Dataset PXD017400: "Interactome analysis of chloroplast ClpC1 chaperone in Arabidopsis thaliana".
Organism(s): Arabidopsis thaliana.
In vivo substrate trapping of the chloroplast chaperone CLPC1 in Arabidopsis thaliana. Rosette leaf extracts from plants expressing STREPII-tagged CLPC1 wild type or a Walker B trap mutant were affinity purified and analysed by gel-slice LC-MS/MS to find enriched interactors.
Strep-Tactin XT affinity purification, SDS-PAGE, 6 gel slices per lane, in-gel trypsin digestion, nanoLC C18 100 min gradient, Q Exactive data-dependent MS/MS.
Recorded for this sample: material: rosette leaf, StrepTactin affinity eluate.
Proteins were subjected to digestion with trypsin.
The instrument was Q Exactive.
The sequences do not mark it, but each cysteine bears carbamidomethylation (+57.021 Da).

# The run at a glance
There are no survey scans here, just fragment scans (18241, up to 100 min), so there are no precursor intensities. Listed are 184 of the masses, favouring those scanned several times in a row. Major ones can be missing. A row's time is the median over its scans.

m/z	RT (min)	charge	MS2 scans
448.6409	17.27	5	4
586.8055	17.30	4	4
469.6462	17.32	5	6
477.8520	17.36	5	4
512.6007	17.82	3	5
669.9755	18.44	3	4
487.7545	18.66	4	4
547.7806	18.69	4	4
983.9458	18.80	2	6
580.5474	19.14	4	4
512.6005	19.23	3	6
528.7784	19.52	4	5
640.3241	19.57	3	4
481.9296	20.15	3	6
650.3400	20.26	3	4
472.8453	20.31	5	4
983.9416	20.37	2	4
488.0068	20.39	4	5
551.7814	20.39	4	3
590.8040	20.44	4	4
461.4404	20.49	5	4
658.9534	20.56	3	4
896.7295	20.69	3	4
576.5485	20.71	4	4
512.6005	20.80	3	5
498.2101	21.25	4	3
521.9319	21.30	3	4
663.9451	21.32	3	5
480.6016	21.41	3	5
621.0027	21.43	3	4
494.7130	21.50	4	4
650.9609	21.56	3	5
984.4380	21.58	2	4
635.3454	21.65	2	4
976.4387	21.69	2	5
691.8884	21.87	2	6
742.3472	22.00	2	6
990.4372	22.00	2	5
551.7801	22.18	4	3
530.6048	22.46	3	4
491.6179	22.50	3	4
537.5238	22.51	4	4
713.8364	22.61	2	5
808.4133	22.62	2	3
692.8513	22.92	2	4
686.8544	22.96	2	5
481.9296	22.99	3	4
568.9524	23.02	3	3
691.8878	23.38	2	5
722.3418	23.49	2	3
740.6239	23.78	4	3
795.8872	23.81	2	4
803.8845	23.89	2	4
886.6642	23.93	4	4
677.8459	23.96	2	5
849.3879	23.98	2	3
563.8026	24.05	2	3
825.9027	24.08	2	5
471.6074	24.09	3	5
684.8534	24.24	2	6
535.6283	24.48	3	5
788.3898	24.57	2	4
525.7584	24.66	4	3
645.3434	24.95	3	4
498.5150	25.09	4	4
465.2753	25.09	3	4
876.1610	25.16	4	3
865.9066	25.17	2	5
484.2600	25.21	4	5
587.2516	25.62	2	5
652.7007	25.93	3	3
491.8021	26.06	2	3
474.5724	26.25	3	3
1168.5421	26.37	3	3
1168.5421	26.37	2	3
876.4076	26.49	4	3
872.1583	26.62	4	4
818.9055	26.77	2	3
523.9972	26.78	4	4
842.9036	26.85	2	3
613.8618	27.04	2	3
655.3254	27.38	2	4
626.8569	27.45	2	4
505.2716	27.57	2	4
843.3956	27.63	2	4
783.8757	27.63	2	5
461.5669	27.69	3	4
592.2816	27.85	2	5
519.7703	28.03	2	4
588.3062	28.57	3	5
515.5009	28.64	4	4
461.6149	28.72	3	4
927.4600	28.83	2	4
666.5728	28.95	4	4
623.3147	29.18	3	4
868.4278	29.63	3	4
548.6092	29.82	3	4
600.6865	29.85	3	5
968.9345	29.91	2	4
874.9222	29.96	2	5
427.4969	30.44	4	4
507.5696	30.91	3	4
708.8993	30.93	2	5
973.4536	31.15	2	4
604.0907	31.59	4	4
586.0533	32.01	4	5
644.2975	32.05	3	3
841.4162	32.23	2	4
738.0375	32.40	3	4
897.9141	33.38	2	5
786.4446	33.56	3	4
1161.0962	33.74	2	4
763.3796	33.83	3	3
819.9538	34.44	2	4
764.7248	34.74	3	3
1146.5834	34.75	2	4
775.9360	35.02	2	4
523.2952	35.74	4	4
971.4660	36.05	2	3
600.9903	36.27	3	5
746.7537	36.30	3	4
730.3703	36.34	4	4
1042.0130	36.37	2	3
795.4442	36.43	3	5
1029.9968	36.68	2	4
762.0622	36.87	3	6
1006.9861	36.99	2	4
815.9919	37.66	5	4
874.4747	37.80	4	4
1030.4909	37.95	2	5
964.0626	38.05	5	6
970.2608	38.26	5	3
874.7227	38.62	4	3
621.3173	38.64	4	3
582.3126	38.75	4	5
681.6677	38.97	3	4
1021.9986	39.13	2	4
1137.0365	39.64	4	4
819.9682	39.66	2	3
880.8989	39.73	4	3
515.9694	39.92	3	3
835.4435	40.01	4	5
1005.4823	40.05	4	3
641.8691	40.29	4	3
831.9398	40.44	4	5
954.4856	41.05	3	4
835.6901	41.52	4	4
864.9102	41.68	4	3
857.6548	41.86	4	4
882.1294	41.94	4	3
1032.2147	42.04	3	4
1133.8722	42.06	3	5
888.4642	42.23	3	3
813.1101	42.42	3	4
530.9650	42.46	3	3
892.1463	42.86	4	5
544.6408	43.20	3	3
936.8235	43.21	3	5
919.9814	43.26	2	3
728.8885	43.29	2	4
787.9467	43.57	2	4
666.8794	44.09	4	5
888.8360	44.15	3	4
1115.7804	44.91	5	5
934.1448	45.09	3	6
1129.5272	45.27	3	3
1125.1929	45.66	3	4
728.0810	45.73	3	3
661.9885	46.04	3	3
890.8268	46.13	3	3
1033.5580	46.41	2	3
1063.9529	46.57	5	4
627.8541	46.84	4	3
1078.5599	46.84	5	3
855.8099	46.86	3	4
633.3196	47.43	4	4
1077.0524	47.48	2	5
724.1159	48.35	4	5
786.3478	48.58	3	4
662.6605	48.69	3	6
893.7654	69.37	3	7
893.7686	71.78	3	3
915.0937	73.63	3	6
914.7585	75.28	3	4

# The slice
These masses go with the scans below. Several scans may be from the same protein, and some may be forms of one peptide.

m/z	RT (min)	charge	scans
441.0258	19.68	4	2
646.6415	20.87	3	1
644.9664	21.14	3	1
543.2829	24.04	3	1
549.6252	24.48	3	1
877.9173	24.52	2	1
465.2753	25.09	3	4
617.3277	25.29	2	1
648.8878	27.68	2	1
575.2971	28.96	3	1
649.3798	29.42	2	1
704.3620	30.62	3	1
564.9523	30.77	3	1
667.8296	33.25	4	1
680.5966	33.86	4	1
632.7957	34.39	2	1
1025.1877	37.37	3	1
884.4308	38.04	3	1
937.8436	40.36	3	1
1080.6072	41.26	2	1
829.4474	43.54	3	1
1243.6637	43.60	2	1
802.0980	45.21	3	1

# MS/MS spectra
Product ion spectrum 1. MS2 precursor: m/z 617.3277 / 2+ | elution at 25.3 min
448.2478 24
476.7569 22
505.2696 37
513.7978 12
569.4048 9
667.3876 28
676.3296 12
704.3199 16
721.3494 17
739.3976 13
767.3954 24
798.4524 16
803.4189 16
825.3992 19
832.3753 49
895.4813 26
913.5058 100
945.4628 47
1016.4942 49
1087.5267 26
Peak identities: 667.3876: y6+, 895.4813: y8+ +PM, 448.2478: y8++, 476.7569: y9++ +G, 505.2696: y10++ +G, 704.3199: b7+, 832.3753: b8+ +Q, 945.4628: b9+ +L, 1016.4942: b10+ +A, 1087.5267: b11+ +A
ID: [Gln->pyro-Glu]-QIGGPMHQLAAK - secure, 99%
From: 1-deoxy-D-xylulose-5-phosphate synthase, chloroplastic (DXS, Q38854)

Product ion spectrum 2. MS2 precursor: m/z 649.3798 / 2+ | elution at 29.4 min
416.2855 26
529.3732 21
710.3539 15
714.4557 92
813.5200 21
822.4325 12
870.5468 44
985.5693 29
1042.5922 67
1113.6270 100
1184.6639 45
Peak identities: 416.2855: y4+, 529.3732: y5+ +I, 714.4557: y7+ +GQ, 813.5200: y8+ +V, 870.5468: y9+ +G, 985.5693: y10+ +N[Deamidated], 1042.5922: y11+ +G, 1113.6270: y12+ +A, 1184.6639: y13+ +A
ID: IAAGN[Deamidated]GVGQILVGK - secure, 99%
From: Phosphoglucomutase, chloroplastic (PGMP, Q9SCY0)

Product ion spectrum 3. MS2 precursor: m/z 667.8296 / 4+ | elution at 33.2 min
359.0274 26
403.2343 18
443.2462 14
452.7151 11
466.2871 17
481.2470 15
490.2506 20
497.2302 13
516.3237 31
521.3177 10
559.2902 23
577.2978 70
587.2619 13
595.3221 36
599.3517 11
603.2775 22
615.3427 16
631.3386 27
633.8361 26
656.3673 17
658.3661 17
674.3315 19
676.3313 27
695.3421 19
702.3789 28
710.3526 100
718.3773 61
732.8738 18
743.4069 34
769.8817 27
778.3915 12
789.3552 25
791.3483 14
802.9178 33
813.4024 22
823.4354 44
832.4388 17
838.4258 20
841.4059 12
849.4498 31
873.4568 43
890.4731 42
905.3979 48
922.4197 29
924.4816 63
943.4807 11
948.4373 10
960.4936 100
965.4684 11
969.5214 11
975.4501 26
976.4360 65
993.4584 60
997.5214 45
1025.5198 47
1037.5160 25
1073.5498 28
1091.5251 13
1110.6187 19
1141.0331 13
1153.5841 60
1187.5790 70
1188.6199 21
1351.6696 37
Peak identities: 521.3177: y4+, 658.3661: y5+ +H, 873.4568: y8+ +GSA, 960.4936: y9+ +S, 1188.6199: y11+ +DI, 1351.6696: y12+ +Y, 676.3313: y12++, 732.8738: y13++ +L, 838.4258: y15++ +PN, 559.2902: y15+++, 922.4197: b8+, 993.4584: b9+ +A, 497.2302: b9++, 841.4059: b23+++, 943.4807: y9-NH3+, 1141.0331: y21-H2O++, 490.2506: b4-NH3+, 791.3483: b6-NH3+, 905.3979: b8-NH3+, 452.7151: b8-H2O++, 975.4501: b9-H2O+, 976.4360: b9-NH3+, 789.3552: b14-H2O++, 965.4684: a9+, 603.2775: int. PNLYD
ID: QLQHWDGGAPNLYDISGSAHFINK - probable, 90%
From: Twinkle homolog protein, chloroplastic/mitochondrial (At1g30680, B5X582)

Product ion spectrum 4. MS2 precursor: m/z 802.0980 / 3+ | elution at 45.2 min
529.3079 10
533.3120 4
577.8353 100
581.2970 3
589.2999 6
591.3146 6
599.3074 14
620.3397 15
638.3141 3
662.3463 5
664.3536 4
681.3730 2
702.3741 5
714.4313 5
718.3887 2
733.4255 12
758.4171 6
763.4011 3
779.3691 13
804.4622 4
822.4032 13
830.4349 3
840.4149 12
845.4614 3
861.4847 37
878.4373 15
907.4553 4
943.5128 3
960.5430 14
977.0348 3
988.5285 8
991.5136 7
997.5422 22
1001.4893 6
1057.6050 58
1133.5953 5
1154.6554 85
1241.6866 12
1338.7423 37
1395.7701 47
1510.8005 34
Peak identities: 533.3120: y5+, 620.3397: y6+ +S, 733.4255: y7+ +L, 804.4622: y8+ +A, 861.4847: y9+ +G, 960.5430: y10+ +V, 1057.6050: y11+ +P, 529.3079: y11++, 1154.6554: y12+ +P, 577.8353: y12++, 1241.6866: y13+ +S, 1338.7423: y14+ +P, 1395.7701: y15+ +G, 1510.8005: y16+ +D, 997.5422: y21++, 988.5285: y21-H2O++, 591.3146: b6-H2O+, 662.3463: b7-H2O+, 763.4011: b8-H2O+, 991.5136: b10-H2O+, 599.3074: int. PTATLD
ID: [Gln->pyro-Glu]-QVSLPTATLDGPSPPVGALSSALSR - secure, 99%
From: 1-deoxy-D-xylulose-5-phosphate synthase, chloroplastic (DXS, Q38854)

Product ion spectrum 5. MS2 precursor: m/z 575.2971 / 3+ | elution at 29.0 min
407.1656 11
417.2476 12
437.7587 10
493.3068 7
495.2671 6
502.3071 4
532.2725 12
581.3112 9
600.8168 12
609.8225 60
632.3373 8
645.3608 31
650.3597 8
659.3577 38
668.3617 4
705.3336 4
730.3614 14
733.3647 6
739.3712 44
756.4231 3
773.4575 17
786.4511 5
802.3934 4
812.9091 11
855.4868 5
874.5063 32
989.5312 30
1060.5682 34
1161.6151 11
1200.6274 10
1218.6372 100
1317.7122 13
Peak identities: 417.2476: y3+ +ELR, 532.2725: y4+ +D, 645.3608: y5+ +L, 773.4575: y6+ +K, 874.5063: y7+ +T, 437.7587: y7++, 989.5312: y8+ +D, 495.2671: y8++, 1060.5682: y9+ +A, 1161.6151: y10+ +T, 581.3112: y10++, 1218.6372: y11+ +G, 609.8225: y11++, 1317.7122: y12+ +V, 659.3577: y12++, 739.3712: y13++ +C, 812.9091: y14++ +F, 756.4231: y6-NH3+, 1200.6274: y11-H2O+, 600.8168: y11-H2O++, 650.3597: y12-H2O++, 730.3614: y13-H2O++
ID: VFCVGTADTKLDELR - secure, 99%
From: AT5G66420 protein (At5g66420, Q9FJZ7)

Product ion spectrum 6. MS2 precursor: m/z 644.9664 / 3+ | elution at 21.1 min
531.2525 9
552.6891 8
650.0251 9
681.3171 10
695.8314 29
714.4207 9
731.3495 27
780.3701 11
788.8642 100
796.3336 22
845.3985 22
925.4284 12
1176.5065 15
Peak identities: 681.3171: y6+, 796.3336: y7+ +N[Deamidated], 531.2525: y9++ +HK, 1176.5065: y10+ +D, 695.8314: y12++ +TI, 731.3495: y13++ +A, 788.8642: y14++ +D, 845.3985: y15++ +I
ID: DGAIDATIDHKN[Deamidated]GCMVSK - probable, 85%
From: 26S proteasome non-ATPase regulatory subunit 3 homolog A (RPN3A, Q9LNU4) (or a close relative)

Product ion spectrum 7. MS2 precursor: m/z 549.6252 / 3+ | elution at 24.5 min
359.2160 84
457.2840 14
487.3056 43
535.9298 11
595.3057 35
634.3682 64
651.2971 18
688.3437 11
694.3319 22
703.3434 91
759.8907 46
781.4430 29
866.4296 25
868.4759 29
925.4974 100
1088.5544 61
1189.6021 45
Peak identities: 487.3056: y4+, 634.3682: y5+ +F, 781.4430: y6+ +F, 868.4759: y7+ +S, 925.4974: y8+ +G, 1088.5544: y9+ +Y, 1189.6021: y10+ +T, 595.3057: y10++, 703.3434: y12++ +SE, 759.8907: y13++ +L, 866.4296: b8+, 694.3319: y12-H2O++
ID: KLSETYGSFFKPSR - secure, 99%
From: Peroxisomal fatty acid beta-oxidation multifunctional protein AIM1 (AIM1, Q9ZPI6)

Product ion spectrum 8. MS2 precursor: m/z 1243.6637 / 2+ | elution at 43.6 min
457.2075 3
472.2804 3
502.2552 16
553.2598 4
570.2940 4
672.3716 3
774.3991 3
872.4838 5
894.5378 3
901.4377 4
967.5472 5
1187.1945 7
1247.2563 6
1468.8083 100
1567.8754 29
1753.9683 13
Peak identities: 502.2552: y5+, 672.3716: y7+ +GI, 872.4838: y9+ +VT, 1468.8083: y15+, 1567.8754: y16+ +V, 1753.9683: y18+ +SV, 457.2075: b4+, 570.2940: b5+ +L, 553.2598: b5-NH3+, 901.4377: b8-H2O+
ID: NLDNLYSVVPGELTVVTGIPNSGK - probable, 90%
From: Twinkle homolog protein, chloroplastic/mitochondrial (At1g30680, B5X582)

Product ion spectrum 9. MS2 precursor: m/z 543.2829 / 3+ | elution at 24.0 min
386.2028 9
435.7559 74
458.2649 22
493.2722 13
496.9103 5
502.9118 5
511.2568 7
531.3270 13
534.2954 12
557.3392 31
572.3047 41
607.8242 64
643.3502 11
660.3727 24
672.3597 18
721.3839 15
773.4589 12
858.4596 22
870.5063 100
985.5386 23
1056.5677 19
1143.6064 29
Peak identities: 531.3270: y4+, 660.3727: y5+ +E, 773.4589: y6+ +I, 870.5063: y7+ +P, 435.7559: y7++, 985.5386: y8+ +D, 493.2722: y8++, 1056.5677: y9+ +A, 1143.6064: y10+ +S, 572.3047: y10++, 607.8242: y11++ +A, 721.3839: y14++ +GGL, 386.2028: y3-NH3+, 643.3502: y5-NH3+
ID: ADGGLASADPIEKVER - secure, 99%
From: Twinkle homolog protein, chloroplastic/mitochondrial (At1g30680, B5X582)

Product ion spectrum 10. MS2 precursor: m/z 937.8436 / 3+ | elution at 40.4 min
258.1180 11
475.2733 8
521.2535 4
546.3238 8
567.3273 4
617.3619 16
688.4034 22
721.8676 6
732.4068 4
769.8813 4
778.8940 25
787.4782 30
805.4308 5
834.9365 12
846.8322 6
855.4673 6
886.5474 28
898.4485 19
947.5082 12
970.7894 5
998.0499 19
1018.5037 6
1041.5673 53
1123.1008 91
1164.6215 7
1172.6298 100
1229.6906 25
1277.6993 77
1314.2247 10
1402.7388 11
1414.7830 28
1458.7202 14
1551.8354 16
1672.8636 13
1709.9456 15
Peak identities: 546.3238: y5+, 617.3619: y6+ +A, 688.4034: y7+ +A, 787.4782: y8+ +V, 886.5474: y9+ +V, 1414.7830: y14+, 1551.8354: y15+ +H, 1709.9456: y17+ +TG, 855.4673: y17++, 947.5082: y19++ +AI, 998.0499: y20++ +T, 1041.5673: y21++ +S, 1123.1008: y22++ +Y, 1172.6298: y23++ +V, 1277.6993: y25++ +PI, 567.3273: b5+, 898.4485: b17-NH3++
ID: WAPIVYSTAITGHSVDNIVVAAATVQK - secure, 99%
From: GTPase Der (AXX17_At3g12040, A0A178VLJ5)

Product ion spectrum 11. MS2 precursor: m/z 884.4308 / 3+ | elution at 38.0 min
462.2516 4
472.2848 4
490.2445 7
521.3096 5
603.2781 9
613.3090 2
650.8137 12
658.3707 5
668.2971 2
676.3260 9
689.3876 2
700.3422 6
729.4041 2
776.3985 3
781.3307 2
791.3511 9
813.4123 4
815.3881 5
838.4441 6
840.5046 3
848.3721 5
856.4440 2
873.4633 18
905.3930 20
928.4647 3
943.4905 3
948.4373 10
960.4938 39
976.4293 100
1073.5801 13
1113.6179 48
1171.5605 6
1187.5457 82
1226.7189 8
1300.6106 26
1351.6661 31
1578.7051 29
Compared with scan 3, this peptide measures about 17.02 Da lighter. Recurring here: that scan's y4+, y5+, y8+, y9+ and y12+. Moved by the same mass: scan 3's b8+ to 905.3930, b9+ to 976.4293.
Peak identities: 521.3096: y4+, 658.3707: y5+ +H, 729.4041: y6+ +A, 873.4633: y8+ +GS, 960.4938: y9+ +S, 1073.5801: y10+ +I, 1351.6661: y12+ +YD, 490.2445: b4+, 676.3260: b5+ +W, 791.3511: b6+ +D, 848.3721: b7+ +G, 905.3930: b8+ +G, 976.4293: b9+ +A, 1187.5457: b11+ +PN, 1300.6106: b12+ +L, 650.8137: b12++, 1578.7051: b14+ +YD, 856.4440: y8-NH3+, 462.2516: a4+, 948.4373: a9+, 603.2781: int. PNLYD
ID: [Gln->pyro-Glu]-QLQHWDGGAPNLYDISGSAHFINK - secure, 99%
From: Twinkle homolog protein, chloroplastic/mitochondrial (At1g30680, B5X582)

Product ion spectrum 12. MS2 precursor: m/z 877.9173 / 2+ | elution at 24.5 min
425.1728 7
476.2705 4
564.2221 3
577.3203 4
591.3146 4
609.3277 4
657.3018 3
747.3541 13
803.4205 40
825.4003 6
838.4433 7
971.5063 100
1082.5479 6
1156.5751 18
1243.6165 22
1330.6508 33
Peak identities: 476.2705: y4+, 577.3203: y5+ +T, 803.4205: y7+ +PE, 971.5063: y9+ +PA, 1156.5751: y11+ +GQ, 1243.6165: y12+ +S, 1330.6508: y13+ +S, 747.3541: y14++ +Y, 1082.5479: y10-NH3+, 609.3277: int. PAPETI
ID: FNYSSGQPAPETITDK - secure, 99%
From: Phosphoglucomutase, chloroplastic (PGMP, Q9SCY0)

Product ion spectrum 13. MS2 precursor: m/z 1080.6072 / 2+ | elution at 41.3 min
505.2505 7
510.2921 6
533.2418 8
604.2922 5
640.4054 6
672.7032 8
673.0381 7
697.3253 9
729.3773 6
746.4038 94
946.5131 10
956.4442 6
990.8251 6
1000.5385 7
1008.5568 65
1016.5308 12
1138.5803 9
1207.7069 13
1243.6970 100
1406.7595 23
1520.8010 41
Peak identities: 746.4038: y7+, 946.5131: y9+ +TV, 1243.6970: y12+ +PSI, 1406.7595: y13+ +Y, 1520.8010: y14+ +N, 640.4054: b6+, 729.3773: y7-NH3+, 510.2921: b5-NH3+
ID: ISLVNLNYPSITVPNLTSSK - probable, 90%
From: Subtilisin-like protease SBT5.3 (AIR3, Q9ZSP5)

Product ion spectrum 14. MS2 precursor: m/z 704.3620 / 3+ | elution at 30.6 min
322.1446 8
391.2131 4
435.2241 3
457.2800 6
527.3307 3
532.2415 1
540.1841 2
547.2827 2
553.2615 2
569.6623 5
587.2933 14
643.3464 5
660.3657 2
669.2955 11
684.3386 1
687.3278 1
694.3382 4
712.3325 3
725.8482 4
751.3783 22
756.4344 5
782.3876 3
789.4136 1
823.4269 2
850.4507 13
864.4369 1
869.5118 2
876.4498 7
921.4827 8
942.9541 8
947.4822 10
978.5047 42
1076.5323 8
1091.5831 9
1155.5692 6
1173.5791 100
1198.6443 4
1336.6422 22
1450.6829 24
Peak identities: 660.3657: y5+, 789.4136: y6+ +E, 876.4498: y7+ +S, 947.4822: y8+ +A, 1076.5323: y9+ +E, 1173.5791: y10+ +P, 587.2933: y10++, 1336.6422: y11+ +Y, 1450.6829: y12+ +N, 725.8482: y12++, 782.3876: y13++ +L, 942.9541: y16++ +SAY, 643.3464: y5-NH3+, 1155.5692: y10-H2O+, 921.4827: b8-NH3+, 435.2241: int. ISAY
ID: IISAYLNYPEASEEDLKR - secure, 99%
From: carnosine N-methyltransferase (AT9943_LOCUS8260, A0A7G2EGS3)

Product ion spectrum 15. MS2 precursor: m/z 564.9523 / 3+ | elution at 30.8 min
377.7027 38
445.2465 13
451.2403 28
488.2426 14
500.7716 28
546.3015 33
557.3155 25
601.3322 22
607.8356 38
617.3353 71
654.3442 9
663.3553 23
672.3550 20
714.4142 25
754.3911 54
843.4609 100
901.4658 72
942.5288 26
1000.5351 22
Peak identities: 445.2465: y5+, 546.3015: y6+ +T, 617.3353: y7+ +A, 754.3911: y8+ +H, 377.7027: y8++, 901.4658: y9+ +F, 451.2403: y9++, 1000.5351: y10+ +V, 500.7716: y10++, 557.3155: y11++ +L, 607.8356: y12++ +T, 672.3550: y13++ +E, 663.3553: y13-H2O++
ID: EGYETLVFHATGVGGR - secure, 99%
From: AT5G66420 protein (At5g66420, Q9FJZ7)

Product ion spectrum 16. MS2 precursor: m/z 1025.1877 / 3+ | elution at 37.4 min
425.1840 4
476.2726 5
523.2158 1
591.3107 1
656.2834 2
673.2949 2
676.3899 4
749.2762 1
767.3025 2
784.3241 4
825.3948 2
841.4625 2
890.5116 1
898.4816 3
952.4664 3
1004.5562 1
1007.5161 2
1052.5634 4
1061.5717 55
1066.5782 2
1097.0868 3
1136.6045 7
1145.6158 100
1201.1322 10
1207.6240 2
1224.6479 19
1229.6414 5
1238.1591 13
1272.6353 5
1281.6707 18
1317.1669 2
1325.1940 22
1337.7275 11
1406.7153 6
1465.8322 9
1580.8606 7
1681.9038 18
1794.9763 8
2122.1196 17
Compared with scan 12, the neutral mass is about 1318.72 Da heavier. Shifted by that mass, divided by the ion's charge: that scan's y4+ to 1794.9763 (y16+ here), y7+ to 2122.1196 (y19+ here), y14++ to 1406.7153 (y26++ here).
Peak identities: 476.2726: y4+, 676.3899: y6+ +SI, 890.5116: y8+ +TL, 1004.5562: y9+ +N, 1061.5717: y10+ +G, 1224.6479: y11+ +Y, 1337.7275: y12+ +I, 1465.8322: y13+ +K, 1580.8606: y14+ +D, 1681.9038: y15+ +T, 841.4625: y15++, 1794.9763: y16+ +I, 2122.1196: y19+ +PET, 1097.0868: y20++ +A, 1145.6158: y21++ +P, 1238.1591: y23++ +GQ, 1281.6707: y24++ +S, 1325.1940: y25++ +S, 1406.7153: y26++ +Y, 425.1840: b3+ +FNY, 784.3241: b7+, 1207.6240: y11-NH3+, 1052.5634: y19-H2O++, 1136.6045: y21-H2O++, 1201.1322: y22-NH3++, 1229.6414: y23-NH3++, 767.3025: b7-NH3+
ID: FNYSSGQPAPETITDKIYGNTLSISEIK - secure, 99%
From: Phosphoglucomutase, chloroplastic (PGMP, Q9SCY0)

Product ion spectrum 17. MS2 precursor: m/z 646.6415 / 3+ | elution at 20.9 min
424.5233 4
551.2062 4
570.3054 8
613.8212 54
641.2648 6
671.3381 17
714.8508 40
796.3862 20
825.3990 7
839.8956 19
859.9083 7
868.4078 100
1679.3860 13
Peak identities: 570.3054: y10++, 613.8212: y11++ +S, 671.3381: y12++ +D, 714.8508: y13++ +S, 796.3862: y14++ +Y, 839.8956: y15++ +S, 868.4078: y16++ +G, 825.3990: y7-NH3+, 859.9083: y16-NH3++
ID: TTGSYSDSPVTPGMPERR - probable, 90%
From: Twinkle homolog protein, chloroplastic/mitochondrial (At1g30680, B5X582)

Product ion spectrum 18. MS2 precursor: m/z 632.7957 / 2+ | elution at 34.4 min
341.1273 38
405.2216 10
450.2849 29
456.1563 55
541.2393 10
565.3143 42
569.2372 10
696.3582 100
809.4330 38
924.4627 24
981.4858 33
Peak identities: 450.2849: y3+ +FKR, 565.3143: y4+ +D, 696.3582: y5+ +M, 809.4330: y6+ +I, 405.2216: y6++, 924.4627: y7+ +D, 981.4858: y8+ +G, 341.1273: b3+ +WN[Ammonia-loss]G, 456.1563: b4+ +D, 569.2372: b5+ +I, 541.2393: a5+
ID: WN[Ammonia-loss]GDIMDFKR - favoured, 75%
From: ABC transporter F family member 1 (ABCF1, Q9FJH6), if the peptide is right

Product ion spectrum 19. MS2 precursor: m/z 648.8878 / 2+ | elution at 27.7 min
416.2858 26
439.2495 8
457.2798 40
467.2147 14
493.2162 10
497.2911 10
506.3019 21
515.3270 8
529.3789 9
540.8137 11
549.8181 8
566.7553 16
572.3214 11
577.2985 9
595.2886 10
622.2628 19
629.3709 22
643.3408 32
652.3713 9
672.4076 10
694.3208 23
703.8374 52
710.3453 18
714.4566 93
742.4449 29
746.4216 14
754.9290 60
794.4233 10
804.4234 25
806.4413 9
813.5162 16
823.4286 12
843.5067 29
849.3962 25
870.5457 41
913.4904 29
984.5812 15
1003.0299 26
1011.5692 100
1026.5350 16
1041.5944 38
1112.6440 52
Against scan 2, this peptide measures about 0.98 Da lighter. Recurring here: scan 2's y4+, y5+, y7+, y8+ and y9+. Shifted by that mass: that scan's y10+ to 984.5812, y11+ to 1041.5944, y12+ to 1112.6440.
Peak identities: 416.2858: y4+, 529.3789: y5+ +I, 714.4566: y7+ +GQ, 813.5162: y8+ +V, 870.5457: y9+ +G, 984.5812: y10+ +N, 1041.5944: y11+ +G, 1112.6440: y12+ +A
ID: IAAGNGVGQILVGK - secure, 99%
From: Phosphoglucomutase, chloroplastic (PGMP, Q9SCY0)

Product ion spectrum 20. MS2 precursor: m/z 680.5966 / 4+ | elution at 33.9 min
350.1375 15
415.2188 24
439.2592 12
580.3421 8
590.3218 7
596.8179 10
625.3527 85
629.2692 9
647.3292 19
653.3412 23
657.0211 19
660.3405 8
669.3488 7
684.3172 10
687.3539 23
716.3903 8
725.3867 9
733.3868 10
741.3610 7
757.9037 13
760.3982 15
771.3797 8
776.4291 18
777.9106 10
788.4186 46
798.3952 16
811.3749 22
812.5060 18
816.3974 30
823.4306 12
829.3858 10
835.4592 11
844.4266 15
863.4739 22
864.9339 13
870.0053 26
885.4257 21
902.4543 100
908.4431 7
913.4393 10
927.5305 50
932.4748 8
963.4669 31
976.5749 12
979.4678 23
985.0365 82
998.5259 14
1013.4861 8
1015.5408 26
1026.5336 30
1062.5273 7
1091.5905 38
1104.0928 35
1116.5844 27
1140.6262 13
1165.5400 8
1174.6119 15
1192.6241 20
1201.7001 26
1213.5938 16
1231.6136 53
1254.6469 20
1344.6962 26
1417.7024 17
Peak identities: 415.2188: y3+ +HMK, 625.3527: y5+ +PI, 788.4186: y6+ +Y, 902.4543: y7+ +N, 1015.5408: y8+ +I, 1116.5844: y9+ +T, 1231.6136: y10+ +D, 1344.6962: y11+ +L, 777.9106: y13++ +PL, 1104.0928: y19++, 350.1375: b3+ +GEY, 1165.5400: b10+, 771.3797: y6-NH3+, 885.4257: y7-NH3+, 998.5259: y8-NH3+, 1213.5938: y10-H2O+, 439.2592: int. PLLD
ID: GEYYSNRPPTPLLDTINYPIHMK - secure, 99%
From: 1-deoxy-D-xylulose-5-phosphate synthase, chloroplastic (DXS, Q38854)

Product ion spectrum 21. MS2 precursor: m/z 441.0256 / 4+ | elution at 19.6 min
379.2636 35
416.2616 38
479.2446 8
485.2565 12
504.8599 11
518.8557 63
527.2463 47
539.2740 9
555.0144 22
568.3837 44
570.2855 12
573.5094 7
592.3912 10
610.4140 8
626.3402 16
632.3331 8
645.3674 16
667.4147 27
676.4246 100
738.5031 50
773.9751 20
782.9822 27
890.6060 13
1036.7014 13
Peak identities: 738.5031: y6+, 1036.7014: y9+ +GLK, 518.8557: y9++, 568.3837: y10++ +V, 379.2636: y10+++, 676.4246: y12++ +TD, 782.9822: y14++ +NV, 667.4147: y12-H2O++, 773.9751: y14-H2O++, 527.2463: int. PNVTD, 592.3912: int. PRPIK
ID: VPNVTDVGLKPRPIKK - probable, 90%
From: Peroxisomal fatty acid beta-oxidation multifunctional protein AIM1 (AIM1, Q9ZPI6)

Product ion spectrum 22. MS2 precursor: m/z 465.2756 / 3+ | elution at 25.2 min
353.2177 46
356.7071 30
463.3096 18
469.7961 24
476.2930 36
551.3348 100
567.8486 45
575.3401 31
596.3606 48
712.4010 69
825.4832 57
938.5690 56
Peak identities: 575.3401: y5+, 712.4010: y6+ +H, 356.7071: y6++, 825.4832: y7+ +I, 938.5690: y8+ +L, 567.8486: y10++ +PV, 596.3606: y11++ +G
ID: TTGPVLIHVVTEK - secure, 99%
From: 1-deoxy-D-xylulose-5-phosphate synthase, chloroplastic (DXS, Q38854)

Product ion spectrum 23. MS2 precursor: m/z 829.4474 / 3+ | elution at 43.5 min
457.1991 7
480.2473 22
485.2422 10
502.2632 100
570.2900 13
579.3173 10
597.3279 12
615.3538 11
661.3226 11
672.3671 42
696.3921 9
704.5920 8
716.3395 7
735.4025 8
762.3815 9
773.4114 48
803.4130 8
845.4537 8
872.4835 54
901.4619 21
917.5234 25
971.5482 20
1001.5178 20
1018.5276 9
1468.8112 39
The same neutral mass as scan 8, in a different charge state and at about the same time. Recurring here: scan 8's b4+, b5+, y5+, y7+, y9+ and y15+.
Peak identities: 502.2632: y5+, 615.3538: y6+ +I, 672.3671: y7+ +G, 773.4114: y8+ +T, 872.4835: y9+ +V, 971.5482: y10+ +V, 1468.8112: y15+, 457.1991: b4+, 570.2900: b5+ +L, 1018.5276: b9+, 485.2422: y5-NH3+, 597.3279: y6-H2O+
ID: NLDNLYSVVPGELTVVTGIPNSGK - probable, 90%
From: Twinkle homolog protein, chloroplastic/mitochondrial (At1g30680, B5X582)

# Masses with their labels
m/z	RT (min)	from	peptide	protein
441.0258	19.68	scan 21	VPNVTDVGLKPRPIKK	AIM1
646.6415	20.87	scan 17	TTGSYSDSPVTPGMPERR	At1g30680
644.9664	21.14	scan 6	DGAIDATIDHKN[Deamidated]GCMVSK	RPN3A (or a close relative)
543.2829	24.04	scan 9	ADGGLASADPIEKVER	At1g30680
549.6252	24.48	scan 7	KLSETYGSFFKPSR	AIM1
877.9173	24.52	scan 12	FNYSSGQPAPETITDK	PGMP
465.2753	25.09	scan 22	TTGPVLIHVVTEK	DXS
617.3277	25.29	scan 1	[Gln->pyro-Glu]-QIGGPMHQLAAK	DXS
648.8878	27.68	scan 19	IAAGNGVGQILVGK	PGMP
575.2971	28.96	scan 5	VFCVGTADTKLDELR	AT5G66420 protein (Q9FJZ7)
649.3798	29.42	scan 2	IAAGN[Deamidated]GVGQILVGK	PGMP
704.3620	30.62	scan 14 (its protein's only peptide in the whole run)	IISAYLNYPEASEEDLKR	carnosine N-methyltransferase (A0A7G2EGS3) (rests on one peptide)
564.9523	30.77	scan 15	EGYETLVFHATGVGGR	AT5G66420 protein (Q9FJZ7)
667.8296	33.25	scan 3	QLQHWDGGAPNLYDISGSAHFINK	At1g30680
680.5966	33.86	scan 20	GEYYSNRPPTPLLDTINYPIHMK	DXS
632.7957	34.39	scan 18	WN[Ammonia-loss]GDIMDFKR (uncertain)	ABCF1, if the peptide is right
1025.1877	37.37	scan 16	FNYSSGQPAPETITDKIYGNTLSISEIK	PGMP
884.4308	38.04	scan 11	[Gln->pyro-Glu]-QLQHWDGGAPNLYDISGSAHFINK	At1g30680
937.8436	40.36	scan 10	WAPIVYSTAITGHSVDNIVVAAATVQK	GTPase Der (A0A178VLJ5)
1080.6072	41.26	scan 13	ISLVNLNYPSITVPNLTSSK	AIR3
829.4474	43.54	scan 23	NLDNLYSVVPGELTVVTGIPNSGK	At1g30680
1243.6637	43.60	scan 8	NLDNLYSVVPGELTVVTGIPNSGK	At1g30680
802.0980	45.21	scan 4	[Gln->pyro-Glu]-QVSLPTATLDGPSPPVGALSSALSR	DXS

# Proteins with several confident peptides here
- Scans 1, 4, 20 and 22: 4 peptides of 1-deoxy-D-xylulose-5-phosphate synthase, chloroplastic (DXS, Q38854). These scans cover residues 65-87, 249-273, 293-304 and 352-364 of its 717 residues.
- Scans 2, 12, 16 and 19: 3 peptides of Phosphoglucomutase, chloroplastic (PGMP, Q9SCY0). These scans cover residues 141-154 and 195-222 of its 623 residues.
- Scans 3, 8, 9, 11, 17 and 23: 4 peptides of Twinkle homolog protein, chloroplastic/mitochondrial (At1g30680, B5X582). These scans cover residues 177-192, 443-466, 618-641 and 687-704 of its 709 residues.
- Scans 5 and 15: 2 peptides of AT5G66420 protein (At5g66420, Q9FJZ7). These scans cover residues 8-22 and 237-252 of its 754 residues.
- Scans 7 and 21: 2 peptides of Peroxisomal fatty acid beta-oxidation multifunctional protein AIM1 (AIM1, Q9ZPI6). These scans cover residues 296-311 and 686-699 of its 721 residues.